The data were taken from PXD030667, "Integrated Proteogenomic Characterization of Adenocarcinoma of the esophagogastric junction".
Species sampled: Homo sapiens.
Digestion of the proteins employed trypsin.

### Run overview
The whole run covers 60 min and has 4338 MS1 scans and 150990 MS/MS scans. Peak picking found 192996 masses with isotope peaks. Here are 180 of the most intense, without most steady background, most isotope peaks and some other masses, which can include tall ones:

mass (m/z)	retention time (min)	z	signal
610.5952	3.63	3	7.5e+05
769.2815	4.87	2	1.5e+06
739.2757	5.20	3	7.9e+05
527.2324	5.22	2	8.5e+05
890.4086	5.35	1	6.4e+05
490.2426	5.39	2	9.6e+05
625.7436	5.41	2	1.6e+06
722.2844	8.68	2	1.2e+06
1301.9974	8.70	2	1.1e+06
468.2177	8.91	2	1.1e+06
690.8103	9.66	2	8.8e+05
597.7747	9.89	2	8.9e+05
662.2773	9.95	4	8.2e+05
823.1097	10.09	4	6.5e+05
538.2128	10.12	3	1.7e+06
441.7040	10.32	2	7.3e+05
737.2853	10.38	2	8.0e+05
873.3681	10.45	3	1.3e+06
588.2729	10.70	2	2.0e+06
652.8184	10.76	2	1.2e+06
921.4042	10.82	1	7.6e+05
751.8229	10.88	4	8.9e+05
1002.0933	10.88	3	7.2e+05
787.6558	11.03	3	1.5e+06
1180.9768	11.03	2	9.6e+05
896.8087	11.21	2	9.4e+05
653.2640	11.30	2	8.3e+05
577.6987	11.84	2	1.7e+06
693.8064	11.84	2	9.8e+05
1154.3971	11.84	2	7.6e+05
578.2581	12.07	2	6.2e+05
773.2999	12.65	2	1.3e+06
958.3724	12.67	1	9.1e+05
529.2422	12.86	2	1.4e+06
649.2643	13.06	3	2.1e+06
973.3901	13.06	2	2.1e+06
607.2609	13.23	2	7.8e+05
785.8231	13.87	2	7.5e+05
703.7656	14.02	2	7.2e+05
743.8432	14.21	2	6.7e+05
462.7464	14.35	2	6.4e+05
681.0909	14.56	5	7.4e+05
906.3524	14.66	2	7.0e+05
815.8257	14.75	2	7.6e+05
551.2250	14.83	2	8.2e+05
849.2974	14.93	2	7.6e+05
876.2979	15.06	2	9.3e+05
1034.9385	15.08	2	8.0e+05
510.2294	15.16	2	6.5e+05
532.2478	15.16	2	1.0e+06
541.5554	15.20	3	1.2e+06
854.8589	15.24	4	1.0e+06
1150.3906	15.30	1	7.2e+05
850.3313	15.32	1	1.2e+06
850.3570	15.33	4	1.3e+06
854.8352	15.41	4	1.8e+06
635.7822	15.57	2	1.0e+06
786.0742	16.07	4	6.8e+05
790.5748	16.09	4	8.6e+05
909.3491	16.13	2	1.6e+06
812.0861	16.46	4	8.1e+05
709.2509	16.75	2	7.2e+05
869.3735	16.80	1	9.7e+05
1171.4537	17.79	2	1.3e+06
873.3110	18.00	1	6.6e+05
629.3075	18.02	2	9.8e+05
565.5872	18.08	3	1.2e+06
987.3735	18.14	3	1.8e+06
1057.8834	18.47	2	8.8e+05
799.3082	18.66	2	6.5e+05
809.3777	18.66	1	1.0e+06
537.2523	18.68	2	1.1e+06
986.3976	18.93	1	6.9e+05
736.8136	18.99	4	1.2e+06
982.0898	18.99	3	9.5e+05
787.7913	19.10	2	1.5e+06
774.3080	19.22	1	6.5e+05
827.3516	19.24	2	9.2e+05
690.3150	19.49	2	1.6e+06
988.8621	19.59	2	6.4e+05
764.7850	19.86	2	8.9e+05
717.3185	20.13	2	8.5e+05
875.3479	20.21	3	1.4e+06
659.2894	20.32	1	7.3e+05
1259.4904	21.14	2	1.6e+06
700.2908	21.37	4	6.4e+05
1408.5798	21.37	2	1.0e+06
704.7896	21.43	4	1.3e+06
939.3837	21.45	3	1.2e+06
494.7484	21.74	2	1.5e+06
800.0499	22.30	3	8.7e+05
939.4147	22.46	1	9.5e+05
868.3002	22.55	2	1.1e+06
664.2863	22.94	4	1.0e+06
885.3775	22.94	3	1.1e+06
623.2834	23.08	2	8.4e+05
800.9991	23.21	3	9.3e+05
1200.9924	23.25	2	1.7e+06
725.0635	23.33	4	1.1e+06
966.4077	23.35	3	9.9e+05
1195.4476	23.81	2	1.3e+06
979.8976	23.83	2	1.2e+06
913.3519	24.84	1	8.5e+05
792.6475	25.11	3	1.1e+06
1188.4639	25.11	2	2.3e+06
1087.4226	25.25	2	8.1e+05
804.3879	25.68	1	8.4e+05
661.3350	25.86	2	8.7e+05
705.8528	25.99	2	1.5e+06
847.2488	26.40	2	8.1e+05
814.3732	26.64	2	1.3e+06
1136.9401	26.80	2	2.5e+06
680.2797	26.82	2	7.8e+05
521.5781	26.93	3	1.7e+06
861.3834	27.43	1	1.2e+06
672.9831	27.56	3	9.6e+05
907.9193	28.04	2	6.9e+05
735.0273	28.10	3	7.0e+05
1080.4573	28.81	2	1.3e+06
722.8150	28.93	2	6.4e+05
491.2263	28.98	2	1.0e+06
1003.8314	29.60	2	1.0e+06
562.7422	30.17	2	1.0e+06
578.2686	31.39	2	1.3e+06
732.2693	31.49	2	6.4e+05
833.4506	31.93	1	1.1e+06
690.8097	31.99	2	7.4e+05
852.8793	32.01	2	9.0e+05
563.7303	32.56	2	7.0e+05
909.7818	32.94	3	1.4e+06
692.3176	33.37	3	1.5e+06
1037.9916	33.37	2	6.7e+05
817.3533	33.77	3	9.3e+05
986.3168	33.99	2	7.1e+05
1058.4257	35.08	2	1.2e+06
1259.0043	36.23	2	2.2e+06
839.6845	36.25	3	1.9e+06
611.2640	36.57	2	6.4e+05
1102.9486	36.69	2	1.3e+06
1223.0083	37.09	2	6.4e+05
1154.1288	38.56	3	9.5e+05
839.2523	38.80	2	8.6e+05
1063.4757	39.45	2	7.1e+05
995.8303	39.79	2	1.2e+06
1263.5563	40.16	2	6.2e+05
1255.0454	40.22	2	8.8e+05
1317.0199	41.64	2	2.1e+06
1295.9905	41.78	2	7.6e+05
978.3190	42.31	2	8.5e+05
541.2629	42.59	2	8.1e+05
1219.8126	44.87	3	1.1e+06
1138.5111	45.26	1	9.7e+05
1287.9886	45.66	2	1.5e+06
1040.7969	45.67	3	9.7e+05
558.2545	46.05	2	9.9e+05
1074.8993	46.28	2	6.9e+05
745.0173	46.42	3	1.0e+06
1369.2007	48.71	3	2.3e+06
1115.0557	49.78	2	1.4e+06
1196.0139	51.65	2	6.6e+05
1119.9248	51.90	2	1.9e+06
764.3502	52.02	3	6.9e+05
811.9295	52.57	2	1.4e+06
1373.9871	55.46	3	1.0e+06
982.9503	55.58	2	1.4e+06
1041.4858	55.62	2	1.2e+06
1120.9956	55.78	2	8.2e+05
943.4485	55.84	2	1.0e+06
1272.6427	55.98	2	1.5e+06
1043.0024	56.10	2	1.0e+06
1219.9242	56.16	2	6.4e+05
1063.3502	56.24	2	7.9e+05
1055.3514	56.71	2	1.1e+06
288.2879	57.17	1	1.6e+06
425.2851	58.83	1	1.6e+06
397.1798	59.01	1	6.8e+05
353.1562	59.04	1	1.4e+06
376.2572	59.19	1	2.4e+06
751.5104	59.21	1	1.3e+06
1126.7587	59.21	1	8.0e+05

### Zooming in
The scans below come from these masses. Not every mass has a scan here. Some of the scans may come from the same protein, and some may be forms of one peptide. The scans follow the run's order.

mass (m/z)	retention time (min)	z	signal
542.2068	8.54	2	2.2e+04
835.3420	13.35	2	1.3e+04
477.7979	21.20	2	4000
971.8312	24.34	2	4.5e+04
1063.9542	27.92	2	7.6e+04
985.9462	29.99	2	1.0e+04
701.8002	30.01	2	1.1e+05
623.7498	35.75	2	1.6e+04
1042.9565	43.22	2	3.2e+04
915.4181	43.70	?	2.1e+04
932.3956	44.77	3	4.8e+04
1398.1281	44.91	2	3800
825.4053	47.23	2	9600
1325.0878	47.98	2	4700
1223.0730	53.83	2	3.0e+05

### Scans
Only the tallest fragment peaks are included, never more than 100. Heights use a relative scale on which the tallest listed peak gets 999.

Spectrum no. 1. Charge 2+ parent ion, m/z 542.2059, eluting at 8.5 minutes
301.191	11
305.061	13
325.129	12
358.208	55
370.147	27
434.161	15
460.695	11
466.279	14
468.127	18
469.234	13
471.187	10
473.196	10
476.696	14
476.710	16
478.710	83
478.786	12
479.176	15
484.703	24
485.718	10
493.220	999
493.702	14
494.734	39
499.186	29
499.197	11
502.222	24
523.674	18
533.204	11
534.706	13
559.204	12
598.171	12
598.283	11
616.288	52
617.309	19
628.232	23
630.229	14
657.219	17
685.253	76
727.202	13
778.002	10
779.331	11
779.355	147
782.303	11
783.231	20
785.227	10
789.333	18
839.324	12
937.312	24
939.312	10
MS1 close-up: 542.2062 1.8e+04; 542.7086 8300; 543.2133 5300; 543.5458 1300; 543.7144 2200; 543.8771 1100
Interpretation: S[Phospho]HYEEGPGK
Match confidence: near certain, 99%
Not ruled out: n/a
Source protein: Cytochrome c oxidase subunit 7C, mitochondrial (COX7C, P15954)
What each peak is: y3 = 301.191; b2 = 305.061; y4 = 358.208; b3-H3PO4 = 370.147; b3 = 468.127; y5-H2O = 469.234; int YEEG = 479.176; p-H3PO4++ = 493.220; b4-H3PO4 = 499.197; p-H2O++ = 533.204; y6-H2O = 598.283; y6 = 616.288; b5-H3PO4 = 628.232; b6-H3PO4 = 685.253; y7 = 779.355; b7-H3PO4 = 782.303; b6 = 783.231; b8-H3PO4 = 839.324; b8 = 937.312

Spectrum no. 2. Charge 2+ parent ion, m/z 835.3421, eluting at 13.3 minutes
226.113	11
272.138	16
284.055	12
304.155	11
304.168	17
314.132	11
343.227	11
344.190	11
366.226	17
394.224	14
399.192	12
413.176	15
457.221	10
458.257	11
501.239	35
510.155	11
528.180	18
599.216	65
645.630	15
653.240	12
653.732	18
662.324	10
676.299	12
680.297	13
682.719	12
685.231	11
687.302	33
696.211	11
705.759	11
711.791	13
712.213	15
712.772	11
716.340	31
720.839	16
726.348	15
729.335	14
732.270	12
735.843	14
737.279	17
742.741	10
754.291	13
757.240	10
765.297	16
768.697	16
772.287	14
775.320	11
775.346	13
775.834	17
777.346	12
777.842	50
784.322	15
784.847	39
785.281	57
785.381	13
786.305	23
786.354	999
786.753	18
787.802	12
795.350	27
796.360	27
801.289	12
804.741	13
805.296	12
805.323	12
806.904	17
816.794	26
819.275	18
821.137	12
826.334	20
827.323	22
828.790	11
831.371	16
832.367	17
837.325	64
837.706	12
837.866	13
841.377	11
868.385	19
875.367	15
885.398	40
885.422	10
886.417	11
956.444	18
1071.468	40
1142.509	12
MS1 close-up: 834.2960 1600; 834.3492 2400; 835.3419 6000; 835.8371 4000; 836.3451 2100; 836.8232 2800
Interpretation: RDLQEQDADAGS[Phospho]ER
Match confidence: toss-up, 50%
Not ruled out: none of these - toss-up, 50%
Source protein: Putative ATP-dependent RNA helicase DHX57 (DHX57, Q6P158), if the peptide is right
What each peak is: b2 = 272.138; y5-H3PO4 = 501.239; y4 = 528.180; y5 = 599.216; y7-H3PO4 = 687.302; y7 = 785.281; p-H3PO4++ = 786.354; p-H2O++ = 826.334; b7-NH3 = 868.385; b7 = 885.398; b8 = 956.444; b9 = 1071.468; b10 = 1142.509

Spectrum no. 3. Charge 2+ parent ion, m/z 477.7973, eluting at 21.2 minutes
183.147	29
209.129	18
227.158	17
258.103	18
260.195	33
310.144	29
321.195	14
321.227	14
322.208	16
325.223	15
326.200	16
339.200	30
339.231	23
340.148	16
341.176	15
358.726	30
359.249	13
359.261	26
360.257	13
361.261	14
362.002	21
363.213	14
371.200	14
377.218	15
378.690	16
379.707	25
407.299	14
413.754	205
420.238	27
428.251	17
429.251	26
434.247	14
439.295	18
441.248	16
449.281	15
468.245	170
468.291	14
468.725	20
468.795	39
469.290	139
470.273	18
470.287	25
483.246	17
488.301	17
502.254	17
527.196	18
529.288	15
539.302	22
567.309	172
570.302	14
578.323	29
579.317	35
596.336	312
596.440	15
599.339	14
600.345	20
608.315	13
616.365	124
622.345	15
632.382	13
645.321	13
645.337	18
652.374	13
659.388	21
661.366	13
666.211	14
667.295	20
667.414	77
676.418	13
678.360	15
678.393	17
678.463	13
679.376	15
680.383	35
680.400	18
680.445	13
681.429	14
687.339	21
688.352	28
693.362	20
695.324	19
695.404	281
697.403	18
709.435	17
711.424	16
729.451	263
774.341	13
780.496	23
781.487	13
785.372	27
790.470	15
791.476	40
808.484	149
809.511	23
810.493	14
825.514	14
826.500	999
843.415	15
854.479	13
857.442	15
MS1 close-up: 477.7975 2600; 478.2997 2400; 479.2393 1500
Interpretation: KPIQEVLK
Match confidence: near certain, 98%
Not ruled out: n/a
Source protein: Alcohol dehydrogenase 1C (ADH1C, P00326) (or a close relative)
What each peak is: b2-NH3 = 209.129; y2 = 260.195; b3-H2O = 321.227; b3-NH3 = 322.208; b6-H2O++ = 339.200; b3 = 339.231; y3 = 359.261; y7++ = 413.754; b4-H2O = 449.281; int PIQE = 468.245; p-H2O++ = 468.795; p-NH3++ = 469.290; y4-H2O = 470.287; y4 = 488.301; int PIQEV = 567.309; b5-H2O = 578.323; b5-NH3 = 579.317; b5 = 596.336; y5-NH3 = 599.339; y5 = 616.365; b6 = 695.404; y6-H2O = 711.424; y6 = 729.451; a7 = 780.496; b7-H2O = 790.470; b7-NH3 = 791.476; b7 = 808.484; y7 = 826.500

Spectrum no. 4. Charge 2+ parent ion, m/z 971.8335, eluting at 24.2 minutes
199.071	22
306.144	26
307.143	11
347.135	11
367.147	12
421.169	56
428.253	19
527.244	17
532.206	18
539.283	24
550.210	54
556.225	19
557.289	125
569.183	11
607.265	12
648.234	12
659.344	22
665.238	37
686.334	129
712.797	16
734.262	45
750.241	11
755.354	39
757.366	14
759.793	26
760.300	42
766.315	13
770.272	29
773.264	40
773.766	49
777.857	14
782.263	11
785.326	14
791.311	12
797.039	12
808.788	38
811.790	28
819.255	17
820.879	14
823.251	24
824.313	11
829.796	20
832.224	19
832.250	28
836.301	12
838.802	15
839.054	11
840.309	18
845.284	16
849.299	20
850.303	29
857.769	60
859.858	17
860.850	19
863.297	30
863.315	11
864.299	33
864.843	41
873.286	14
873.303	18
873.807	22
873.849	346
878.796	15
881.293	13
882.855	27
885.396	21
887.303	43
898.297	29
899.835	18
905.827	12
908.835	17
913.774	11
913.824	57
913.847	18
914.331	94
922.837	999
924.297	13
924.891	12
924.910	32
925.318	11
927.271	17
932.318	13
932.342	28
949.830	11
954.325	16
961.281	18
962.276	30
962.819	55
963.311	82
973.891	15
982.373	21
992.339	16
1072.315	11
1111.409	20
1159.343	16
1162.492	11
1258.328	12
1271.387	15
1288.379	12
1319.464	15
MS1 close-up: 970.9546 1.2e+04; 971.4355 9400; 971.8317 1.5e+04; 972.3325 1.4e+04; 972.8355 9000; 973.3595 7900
Interpretation: not identified

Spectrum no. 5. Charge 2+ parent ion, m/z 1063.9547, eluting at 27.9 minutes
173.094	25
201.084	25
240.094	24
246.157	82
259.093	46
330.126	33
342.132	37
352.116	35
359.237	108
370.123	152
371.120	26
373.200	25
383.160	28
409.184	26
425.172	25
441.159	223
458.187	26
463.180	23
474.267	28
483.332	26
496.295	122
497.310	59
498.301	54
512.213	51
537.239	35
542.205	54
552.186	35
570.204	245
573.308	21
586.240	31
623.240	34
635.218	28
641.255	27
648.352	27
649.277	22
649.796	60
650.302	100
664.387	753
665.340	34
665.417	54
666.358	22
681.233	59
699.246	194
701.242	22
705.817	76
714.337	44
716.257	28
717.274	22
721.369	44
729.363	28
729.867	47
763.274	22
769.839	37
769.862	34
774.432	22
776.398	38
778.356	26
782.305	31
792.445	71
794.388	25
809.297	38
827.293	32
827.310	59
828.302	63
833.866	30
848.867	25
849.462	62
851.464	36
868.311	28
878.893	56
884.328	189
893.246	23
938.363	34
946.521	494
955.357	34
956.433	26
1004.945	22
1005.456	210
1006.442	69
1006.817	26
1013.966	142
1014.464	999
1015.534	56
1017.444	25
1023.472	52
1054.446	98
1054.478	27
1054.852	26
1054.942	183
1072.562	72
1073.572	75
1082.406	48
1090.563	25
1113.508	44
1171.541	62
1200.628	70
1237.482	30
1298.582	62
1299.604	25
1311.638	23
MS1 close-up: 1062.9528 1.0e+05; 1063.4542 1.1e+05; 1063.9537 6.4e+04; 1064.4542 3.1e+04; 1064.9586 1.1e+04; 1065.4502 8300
Interpretation: no confident match

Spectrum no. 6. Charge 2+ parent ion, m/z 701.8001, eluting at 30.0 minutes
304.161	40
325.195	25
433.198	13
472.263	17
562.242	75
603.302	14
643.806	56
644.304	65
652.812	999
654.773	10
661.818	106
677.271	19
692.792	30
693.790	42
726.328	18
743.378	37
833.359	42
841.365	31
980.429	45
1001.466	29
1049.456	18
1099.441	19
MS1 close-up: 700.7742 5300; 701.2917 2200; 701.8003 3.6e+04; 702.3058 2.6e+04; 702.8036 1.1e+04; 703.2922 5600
Interpretation: RVS[Phospho]FGVDEEER
Match confidence: near certain, 99%
Not ruled out: n/a
Source protein: MICOS complex subunit MIC25 (CHCHD6, Q9BRQ6)
What each peak is: y2 = 304.161; b3-H3PO4 = 325.195; y3 = 433.198; b4-H3PO4 = 472.263; y4 = 562.242; p-H3PO4++ = 652.812; y5 = 677.271; p-H2O++ = 692.792; b6 = 726.328; b7-H3PO4 = 743.378; y7 = 833.359; b7 = 841.365; y8 = 980.429; b9-H3PO4 = 1001.466; y9-H3PO4 = 1049.456; b9 = 1099.441

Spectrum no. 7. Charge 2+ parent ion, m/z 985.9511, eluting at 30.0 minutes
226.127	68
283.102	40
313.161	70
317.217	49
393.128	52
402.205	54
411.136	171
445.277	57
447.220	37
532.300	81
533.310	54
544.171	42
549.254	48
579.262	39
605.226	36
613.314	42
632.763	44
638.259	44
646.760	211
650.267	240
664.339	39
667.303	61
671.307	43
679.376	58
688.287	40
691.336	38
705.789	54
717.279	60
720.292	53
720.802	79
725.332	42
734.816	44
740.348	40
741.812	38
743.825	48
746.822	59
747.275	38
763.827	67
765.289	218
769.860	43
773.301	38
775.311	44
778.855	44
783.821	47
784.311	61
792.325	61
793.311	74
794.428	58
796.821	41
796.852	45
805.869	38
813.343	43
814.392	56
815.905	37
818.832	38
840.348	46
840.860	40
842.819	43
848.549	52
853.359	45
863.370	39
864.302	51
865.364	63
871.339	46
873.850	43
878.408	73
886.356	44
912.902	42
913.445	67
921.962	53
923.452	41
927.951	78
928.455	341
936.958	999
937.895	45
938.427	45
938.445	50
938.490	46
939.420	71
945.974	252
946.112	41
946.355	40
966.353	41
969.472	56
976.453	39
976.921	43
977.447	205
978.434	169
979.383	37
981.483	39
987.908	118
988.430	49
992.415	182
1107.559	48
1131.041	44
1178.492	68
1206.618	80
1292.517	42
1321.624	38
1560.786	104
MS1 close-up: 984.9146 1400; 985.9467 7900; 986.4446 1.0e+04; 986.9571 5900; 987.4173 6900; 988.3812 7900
Interpretation: RSS[Phospho]PAADVQGENFSGAAVK
Match confidence: likely, 80%
Not ruled out: RS[Phospho]SPAADVQGENFSGAAVK - long shot, 20%
The doubt is over which residue is modified.
Source protein: Isoform 3 of Leukocyte immunoglobulin-like receptor subfamily B member 4 (LILRB4, Q8NHJ6-3)
What each peak is (top candidate): b2-H2O = 226.127; b3-H3PO4 = 313.161; y3 = 317.217; b3-H2O = 393.128; b3 = 411.136; y5 = 445.277; y6 = 532.300; b12-NH3++ = 638.259; b12++ = 646.760; b6 = 650.267; b7-H3PO4 = 667.303; b13-H3PO4++ = 671.307; y7 = 679.376; b13++ = 720.292; b7-H2O = 747.275; b14++ = 763.827; b7 = 765.289; b16-H3PO4++ = 778.855; b15-NH3++ = 783.821; b15++ = 792.325; b17-H3PO4++ = 814.392; b16-H2O++ = 818.832; b17++ = 863.370; b18++ = 912.902; p-H3PO4++ = 936.958; p-NH3++ = 977.447; b9 = 992.415; y11 = 1107.559; b11 = 1178.492; y12 = 1206.618; b12 = 1292.517; y13 = 1321.624; y16 = 1560.786

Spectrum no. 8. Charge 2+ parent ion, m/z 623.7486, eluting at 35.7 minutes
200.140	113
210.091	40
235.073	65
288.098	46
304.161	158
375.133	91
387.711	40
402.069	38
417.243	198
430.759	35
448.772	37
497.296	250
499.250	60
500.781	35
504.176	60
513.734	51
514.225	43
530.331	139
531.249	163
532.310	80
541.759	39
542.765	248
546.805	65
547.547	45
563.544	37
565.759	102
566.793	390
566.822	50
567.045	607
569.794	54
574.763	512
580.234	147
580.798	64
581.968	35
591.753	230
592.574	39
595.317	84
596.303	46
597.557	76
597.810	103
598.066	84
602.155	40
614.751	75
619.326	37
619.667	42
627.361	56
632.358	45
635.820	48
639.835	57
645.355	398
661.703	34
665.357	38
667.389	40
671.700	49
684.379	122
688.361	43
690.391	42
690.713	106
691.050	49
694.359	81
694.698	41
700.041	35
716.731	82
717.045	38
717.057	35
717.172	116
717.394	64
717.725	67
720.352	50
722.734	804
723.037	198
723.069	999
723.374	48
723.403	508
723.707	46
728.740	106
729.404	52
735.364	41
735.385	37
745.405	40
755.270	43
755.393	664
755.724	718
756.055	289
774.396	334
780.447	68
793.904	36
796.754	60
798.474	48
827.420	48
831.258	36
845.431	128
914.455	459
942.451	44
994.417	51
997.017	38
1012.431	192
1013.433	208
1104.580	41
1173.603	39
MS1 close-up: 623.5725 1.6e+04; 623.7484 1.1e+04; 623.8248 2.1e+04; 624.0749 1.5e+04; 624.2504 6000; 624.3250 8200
Interpretation: SM[Oxidation]S[Phospho]AEDLLER
Match confidence: near certain, 99%
Not ruled out: n/a
Source protein: Protein Shroom3 (SHROOM3, Q8TF72)
What each peak is: b2 = 235.073; y2 = 304.161; b4-H3PO4 = 375.133; b3 = 402.069; y3 = 417.243; b5-H3PO4 = 504.176; y4 = 530.331; y9-H3PO4++ = 531.249; p-H3PO4++ = 574.763; y9++ = 580.234; p-CH4SO++ = 591.753; b5 = 602.155; p-H2O++ = 614.751; y5 = 645.355; b6 = 717.172; y6 = 774.396; y7-H2O = 827.420; y7 = 845.431; y8-H3PO4 = 914.455; y8-H2O = 994.417; y8 = 1012.431; y8 iso1 = 1013.433

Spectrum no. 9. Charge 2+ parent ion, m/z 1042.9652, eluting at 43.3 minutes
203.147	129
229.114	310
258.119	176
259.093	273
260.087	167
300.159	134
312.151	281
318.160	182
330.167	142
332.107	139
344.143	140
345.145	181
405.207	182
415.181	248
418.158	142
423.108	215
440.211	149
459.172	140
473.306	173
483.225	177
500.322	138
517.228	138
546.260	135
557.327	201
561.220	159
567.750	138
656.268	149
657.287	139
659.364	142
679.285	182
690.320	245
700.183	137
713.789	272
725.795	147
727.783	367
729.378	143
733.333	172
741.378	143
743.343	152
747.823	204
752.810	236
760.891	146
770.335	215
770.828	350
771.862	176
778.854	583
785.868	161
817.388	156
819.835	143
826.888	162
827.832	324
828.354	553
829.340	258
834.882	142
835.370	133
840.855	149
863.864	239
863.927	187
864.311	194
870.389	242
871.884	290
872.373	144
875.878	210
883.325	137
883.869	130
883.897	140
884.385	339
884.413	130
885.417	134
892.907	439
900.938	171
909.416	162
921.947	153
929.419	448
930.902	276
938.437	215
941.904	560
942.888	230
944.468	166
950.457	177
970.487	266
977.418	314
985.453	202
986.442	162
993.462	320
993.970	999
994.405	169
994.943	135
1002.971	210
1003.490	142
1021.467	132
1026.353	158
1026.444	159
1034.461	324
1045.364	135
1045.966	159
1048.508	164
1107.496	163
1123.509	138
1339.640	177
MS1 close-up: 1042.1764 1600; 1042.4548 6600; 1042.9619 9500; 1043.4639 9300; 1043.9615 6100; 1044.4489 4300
Interpretation: VETVKS[Phospho]DNKDDDIDIDAI
Match confidence: near certain, 98%
Not ruled out: n/a
Source protein: Eukaryotic translation initiation factor 5 (EIF5, P55010)
What each peak is: b2 = 229.114; y3-H2O = 300.159; b3-H2O = 312.151; y3 = 318.160; b3 = 330.167; int DDI = 344.143; int DIDA = 415.181; int DDDI = 459.172; b5 = 557.327; b11++ = 656.268; y6 = 659.364; b12++ = 713.789; b7-H3PO4 = 741.378; b13++ = 770.335; b14-H3PO4++ = 778.854; y14-H2O++ = 819.835; b14++ = 827.832; b15-NH3++ = 875.878; b15++ = 884.385; b16-H3PO4++ = 892.907; b16++ = 941.904; b17++ = 977.418; y9-H2O = 986.442; p-H3PO4++ = 993.970; p-NH3++ = 1034.461

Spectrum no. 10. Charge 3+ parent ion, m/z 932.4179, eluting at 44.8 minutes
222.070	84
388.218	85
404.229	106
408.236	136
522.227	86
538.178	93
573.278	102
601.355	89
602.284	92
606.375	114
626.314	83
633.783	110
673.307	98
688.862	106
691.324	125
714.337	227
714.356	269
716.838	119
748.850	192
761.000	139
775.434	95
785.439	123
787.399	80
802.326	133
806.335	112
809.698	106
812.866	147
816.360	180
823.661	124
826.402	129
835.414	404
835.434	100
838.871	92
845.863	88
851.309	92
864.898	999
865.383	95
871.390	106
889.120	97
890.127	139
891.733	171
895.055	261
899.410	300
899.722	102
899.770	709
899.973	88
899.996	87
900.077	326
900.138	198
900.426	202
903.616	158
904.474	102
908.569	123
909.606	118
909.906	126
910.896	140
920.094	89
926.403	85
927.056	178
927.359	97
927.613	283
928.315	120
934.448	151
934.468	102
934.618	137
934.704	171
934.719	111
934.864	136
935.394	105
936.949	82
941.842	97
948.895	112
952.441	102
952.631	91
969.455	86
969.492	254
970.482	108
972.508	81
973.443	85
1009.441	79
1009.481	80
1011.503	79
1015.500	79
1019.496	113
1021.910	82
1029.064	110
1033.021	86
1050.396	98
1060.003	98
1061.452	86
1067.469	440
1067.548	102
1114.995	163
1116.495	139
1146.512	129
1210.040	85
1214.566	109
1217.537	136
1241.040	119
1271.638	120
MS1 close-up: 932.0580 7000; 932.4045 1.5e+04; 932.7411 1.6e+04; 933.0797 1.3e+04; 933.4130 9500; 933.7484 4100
Interpretation: IS[Phospho]ESVLRDSPPPHEDYEDEVFVR
Match confidence: long shot, 20%
Not ruled out: ISESVLRDS[Phospho]PPPHEDYEDEVFVR - long shot, 20%; ISES[Phospho]VLRDSPPPHEDYEDEVFVR - long shot, 15%; none of these - toss-up, 45%
The doubt is over which residue is modified.
Source protein: Protein Shroom3 (SHROOM3, Q8TF72), if the peptide is right
What each peak is (top candidate): y3-NH3 = 404.229; b14++ = 812.866; y13++ = 816.360; y14++ = 864.898; y15-H2O++ = 899.410; p-H3PO4+++ = 899.770; p-H2O+++ = 926.403; b9-H3PO4 = 969.492; b9 = 1067.469; b10-H2O = 1146.512

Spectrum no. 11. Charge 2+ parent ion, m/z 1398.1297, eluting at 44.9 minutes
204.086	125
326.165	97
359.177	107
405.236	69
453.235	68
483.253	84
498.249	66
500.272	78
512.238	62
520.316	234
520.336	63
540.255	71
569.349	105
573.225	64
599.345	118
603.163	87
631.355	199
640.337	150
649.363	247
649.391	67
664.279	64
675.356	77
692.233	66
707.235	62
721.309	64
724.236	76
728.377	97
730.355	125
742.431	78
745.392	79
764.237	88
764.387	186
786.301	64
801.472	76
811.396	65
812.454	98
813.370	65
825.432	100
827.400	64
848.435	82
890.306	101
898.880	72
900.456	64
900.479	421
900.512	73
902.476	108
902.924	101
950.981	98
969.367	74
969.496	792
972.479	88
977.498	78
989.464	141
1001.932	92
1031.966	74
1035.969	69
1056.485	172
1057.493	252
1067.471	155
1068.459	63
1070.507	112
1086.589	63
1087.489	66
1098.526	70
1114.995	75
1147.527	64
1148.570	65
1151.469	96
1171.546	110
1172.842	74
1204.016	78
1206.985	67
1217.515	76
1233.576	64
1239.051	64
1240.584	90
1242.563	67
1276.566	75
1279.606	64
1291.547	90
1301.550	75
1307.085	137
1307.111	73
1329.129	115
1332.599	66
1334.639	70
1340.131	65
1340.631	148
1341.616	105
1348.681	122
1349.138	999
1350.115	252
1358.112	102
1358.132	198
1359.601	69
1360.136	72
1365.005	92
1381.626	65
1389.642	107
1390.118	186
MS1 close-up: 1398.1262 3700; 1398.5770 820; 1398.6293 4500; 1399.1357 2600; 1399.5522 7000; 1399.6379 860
Interpretation: ISESVLRDS[Phospho]PPPHEDYEDEVFVR
Match confidence: very likely, 90%
Not ruled out: n/a
Source protein: Protein Shroom3 (SHROOM3, Q8TF72)
What each peak is: b5-H2O = 498.249; y4 = 520.316; y5-H2O = 631.355; y5 = 649.363; y6 = 764.387; b8 = 900.479; b16-H3PO4++ = 902.924; b9-H3PO4 = 969.496; y8 = 1056.485; b9 = 1067.471; y9 = 1171.546; y20++ = 1233.576; y22-H2O++ = 1332.599; b12-H2O = 1340.631; y22++ = 1341.616; p-H3PO4++ = 1349.138; p-NH3++ = 1389.642

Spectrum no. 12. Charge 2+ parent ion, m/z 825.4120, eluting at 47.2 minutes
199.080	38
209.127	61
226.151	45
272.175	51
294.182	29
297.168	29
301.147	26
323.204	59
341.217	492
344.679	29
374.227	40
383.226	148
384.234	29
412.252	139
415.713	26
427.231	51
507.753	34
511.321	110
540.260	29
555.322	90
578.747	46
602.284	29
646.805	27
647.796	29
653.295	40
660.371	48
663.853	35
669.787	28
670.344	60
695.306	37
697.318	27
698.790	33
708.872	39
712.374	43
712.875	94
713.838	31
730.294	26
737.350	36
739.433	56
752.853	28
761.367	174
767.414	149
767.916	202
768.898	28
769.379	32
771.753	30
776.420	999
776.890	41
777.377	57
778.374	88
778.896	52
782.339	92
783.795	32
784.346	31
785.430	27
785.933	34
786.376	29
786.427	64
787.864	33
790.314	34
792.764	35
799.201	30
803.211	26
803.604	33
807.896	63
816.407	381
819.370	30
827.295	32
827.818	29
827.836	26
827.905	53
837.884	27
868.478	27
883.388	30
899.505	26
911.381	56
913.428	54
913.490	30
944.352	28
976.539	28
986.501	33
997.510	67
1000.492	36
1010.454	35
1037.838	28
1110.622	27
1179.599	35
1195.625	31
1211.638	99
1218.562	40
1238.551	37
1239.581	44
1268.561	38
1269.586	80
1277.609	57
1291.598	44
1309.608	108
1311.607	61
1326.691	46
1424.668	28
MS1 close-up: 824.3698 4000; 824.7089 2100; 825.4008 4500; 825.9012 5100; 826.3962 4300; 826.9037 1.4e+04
Interpretation: KPFS[Phospho]IEEVEVAPPK
Match confidence: near certain, 99%
Not ruled out: n/a
Source protein: Alcohol dehydrogenase 1C (ADH1C, P00326) (or a close relative)
What each peak is: b2-NH3 = 209.127; b2 = 226.151; y3-H2O = 323.204; y3 = 341.217; y4 = 412.252; y5 = 511.321; b5-H3PO4 = 555.322; b11-NH3++ = 646.805; b5 = 653.295; y12-H3PO4++ = 663.853; b12-NH3++ = 695.306; y13-H3PO4++ = 712.374; y7 = 739.433; y13-NH3++ = 752.853; y13++ = 761.367; p-H3PO4++ = 776.420; b6 = 782.339; p-H2O++ = 816.407; y8 = 868.478; a7 = 883.388; b7 = 911.381; y9 = 997.510; b8 = 1010.454; y10 = 1110.622; y11-H3PO4 = 1179.599; b11-H3PO4 = 1211.638; b10 = 1238.551; y11 = 1277.609; b11-H2O = 1291.598; b11 = 1309.608; y12-H3PO4 = 1326.691; y12 = 1424.668

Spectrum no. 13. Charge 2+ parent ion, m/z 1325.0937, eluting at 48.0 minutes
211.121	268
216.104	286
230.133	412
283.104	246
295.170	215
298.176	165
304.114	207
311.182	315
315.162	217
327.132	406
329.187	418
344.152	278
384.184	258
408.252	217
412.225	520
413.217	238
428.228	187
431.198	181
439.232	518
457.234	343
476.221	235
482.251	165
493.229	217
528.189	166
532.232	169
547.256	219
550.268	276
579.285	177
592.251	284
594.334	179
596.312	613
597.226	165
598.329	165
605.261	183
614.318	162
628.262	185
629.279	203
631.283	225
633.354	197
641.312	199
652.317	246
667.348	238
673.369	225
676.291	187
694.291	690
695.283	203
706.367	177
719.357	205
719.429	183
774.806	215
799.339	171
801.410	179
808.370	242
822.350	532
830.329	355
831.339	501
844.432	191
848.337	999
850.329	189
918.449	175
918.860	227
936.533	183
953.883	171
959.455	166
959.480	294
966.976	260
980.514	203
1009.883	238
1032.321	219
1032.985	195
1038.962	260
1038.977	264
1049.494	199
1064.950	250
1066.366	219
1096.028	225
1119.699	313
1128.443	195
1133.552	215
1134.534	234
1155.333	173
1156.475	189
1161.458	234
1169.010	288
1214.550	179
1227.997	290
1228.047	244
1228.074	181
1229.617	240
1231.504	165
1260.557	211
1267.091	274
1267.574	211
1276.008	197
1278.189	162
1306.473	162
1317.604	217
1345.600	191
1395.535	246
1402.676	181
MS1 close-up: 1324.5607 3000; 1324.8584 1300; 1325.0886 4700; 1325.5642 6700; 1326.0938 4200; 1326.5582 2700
Interpretation: QQSLPSLC[Carbamidomethyl]STSDPDTPLGAPST[Phospho]PGR
Match confidence: very likely, 85%
Not ruled out: QQSLPSLC[Carbamidomethyl]STSDPDTPLGAPS[Phospho]TPGR - long shot, 5%
The doubt is over which residue is modified.
Source protein: Protein Shroom3 (SHROOM3, Q8TF72)
What each peak is (top candidate): int SLP = 298.176; b3-NH3 = 327.132; y3 = 329.187; b3 = 344.152; y4-H3PO4 = 412.225; b4-H2O = 439.232; b4 = 457.234; y6-H3PO4 = 596.312; y5 = 597.226; b6 = 641.312; y7-H3PO4 = 667.348; y6-H2O = 676.291; y6 = 694.291; y8 = 822.350; y11 = 1133.552; y12-NH3 = 1231.504; y13 = 1345.600

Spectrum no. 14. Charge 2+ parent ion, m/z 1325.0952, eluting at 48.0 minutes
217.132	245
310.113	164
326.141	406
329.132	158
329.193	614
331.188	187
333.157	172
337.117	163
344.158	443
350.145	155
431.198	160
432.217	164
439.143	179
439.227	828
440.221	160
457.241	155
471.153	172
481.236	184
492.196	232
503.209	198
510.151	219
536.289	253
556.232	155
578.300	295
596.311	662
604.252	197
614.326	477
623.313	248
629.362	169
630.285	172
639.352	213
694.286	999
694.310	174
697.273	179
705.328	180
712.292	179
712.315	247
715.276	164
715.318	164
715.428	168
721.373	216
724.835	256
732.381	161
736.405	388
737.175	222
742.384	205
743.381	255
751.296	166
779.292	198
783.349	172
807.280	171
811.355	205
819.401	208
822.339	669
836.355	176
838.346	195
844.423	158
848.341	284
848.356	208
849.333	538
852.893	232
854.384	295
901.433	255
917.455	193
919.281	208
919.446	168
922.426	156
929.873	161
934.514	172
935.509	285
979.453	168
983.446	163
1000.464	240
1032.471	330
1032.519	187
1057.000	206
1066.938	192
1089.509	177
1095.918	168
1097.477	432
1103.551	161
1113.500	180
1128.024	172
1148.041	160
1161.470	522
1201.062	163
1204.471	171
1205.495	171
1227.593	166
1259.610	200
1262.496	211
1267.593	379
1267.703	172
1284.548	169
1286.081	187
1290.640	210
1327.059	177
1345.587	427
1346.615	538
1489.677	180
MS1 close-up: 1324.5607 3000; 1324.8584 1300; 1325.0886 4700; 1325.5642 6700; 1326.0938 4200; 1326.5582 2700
Same precursor as scan 13 and at about the same time. Shared peaks include that scan's b3, b4, y3, y6 and y8.
Interpretation: QQSLPSLC[Carbamidomethyl]STSDPDTPLGAPST[Phospho]PGR
Match confidence: likely, 75%
Not ruled out: QQSLPSLC[Carbamidomethyl]STSDPDTPLGAPS[Phospho]TPGR - long shot, 15%
The doubt is over which residue is modified.
Source protein: Protein Shroom3 (SHROOM3, Q8TF72)
What each peak is (top candidate): b3-H2O = 326.141; y3 = 329.193; b3 = 344.158; b4-H2O = 439.227; b4-NH3 = 440.221; b4 = 457.241; y4-H2O = 492.196; b5-H2O = 536.289; y6-H3PO4 = 596.311; b6-H2O = 623.313; y6 = 694.286; b7-H2O = 736.405; y17-H3PO4++ = 819.401; y8 = 822.339; y10-H3PO4 = 934.514; b9-H2O = 983.446; y10 = 1032.471; y23-H3PO4++ = 1148.041

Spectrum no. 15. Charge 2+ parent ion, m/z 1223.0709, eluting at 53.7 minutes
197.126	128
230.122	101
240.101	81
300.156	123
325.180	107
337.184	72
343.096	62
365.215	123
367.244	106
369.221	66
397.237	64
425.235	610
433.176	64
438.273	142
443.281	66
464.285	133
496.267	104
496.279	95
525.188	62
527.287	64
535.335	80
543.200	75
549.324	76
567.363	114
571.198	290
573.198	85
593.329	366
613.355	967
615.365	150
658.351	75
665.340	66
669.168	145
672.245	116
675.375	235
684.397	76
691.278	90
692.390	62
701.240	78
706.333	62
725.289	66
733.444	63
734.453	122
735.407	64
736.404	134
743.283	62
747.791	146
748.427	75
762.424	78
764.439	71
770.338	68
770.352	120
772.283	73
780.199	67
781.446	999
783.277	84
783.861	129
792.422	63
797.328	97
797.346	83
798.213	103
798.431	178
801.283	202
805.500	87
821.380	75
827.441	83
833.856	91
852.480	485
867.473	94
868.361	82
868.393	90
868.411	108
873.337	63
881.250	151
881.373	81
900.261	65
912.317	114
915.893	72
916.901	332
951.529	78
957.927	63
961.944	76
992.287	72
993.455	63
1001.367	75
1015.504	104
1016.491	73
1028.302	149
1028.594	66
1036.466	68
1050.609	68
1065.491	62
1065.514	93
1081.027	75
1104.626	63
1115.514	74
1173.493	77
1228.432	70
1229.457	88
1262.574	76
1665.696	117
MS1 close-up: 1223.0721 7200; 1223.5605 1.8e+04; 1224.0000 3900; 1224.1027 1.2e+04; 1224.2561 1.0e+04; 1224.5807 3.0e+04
Interpretation: no reliable match

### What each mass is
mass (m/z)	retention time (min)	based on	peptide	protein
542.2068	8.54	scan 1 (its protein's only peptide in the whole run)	S[Phospho]HYEEGPGK	COX7C (rests on one peptide)
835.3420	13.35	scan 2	RDLQEQDADAGS[Phospho]ER (only a guess)	DHX57, if the peptide is right
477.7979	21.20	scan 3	KPIQEVLK	ADH1C (or a close relative)
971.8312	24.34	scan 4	unassigned	-
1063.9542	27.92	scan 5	unassigned	-
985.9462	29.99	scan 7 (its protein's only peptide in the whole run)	RSS[Phospho]PAADVQGENFSGAAVK (site uncertain)	LILRB4 (rests on one peptide)
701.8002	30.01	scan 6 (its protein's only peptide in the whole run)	RVS[Phospho]FGVDEEER	CHCHD6 (rests on one peptide)
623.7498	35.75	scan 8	SM[Oxidation]S[Phospho]AEDLLER	SHROOM3
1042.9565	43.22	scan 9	VETVKS[Phospho]DNKDDDIDIDAI	EIF5
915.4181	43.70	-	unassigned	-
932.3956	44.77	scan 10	IS[Phospho]ESVLRDSPPPHEDYEDEVFVR (only a guess)	SHROOM3, if the peptide is right
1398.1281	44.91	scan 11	ISESVLRDS[Phospho]PPPHEDYEDEVFVR	SHROOM3
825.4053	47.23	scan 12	KPFS[Phospho]IEEVEVAPPK	ADH1C (or a close relative)
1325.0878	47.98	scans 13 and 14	QQSLPSLC[Carbamidomethyl]STSDPDTPLGAPST[Phospho]PGR (site uncertain)	SHROOM3
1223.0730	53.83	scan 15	unassigned	-

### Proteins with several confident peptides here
- Scans 3 and 12: 2 peptides of Alcohol dehydrogenase 1C (ADH1C, P00326). These scans cover residues 20-33 and 249-256 of its 375 residues. Each could also come from a close relative.
- Scans 8, 11, 13 and 14: 3 peptides of Protein Shroom3 (SHROOM3, Q8TF72). These scans cover residues 1219-1228, 1460-1484 and 1489-1511 of its 1996 residues. Scan 10 may belong here too.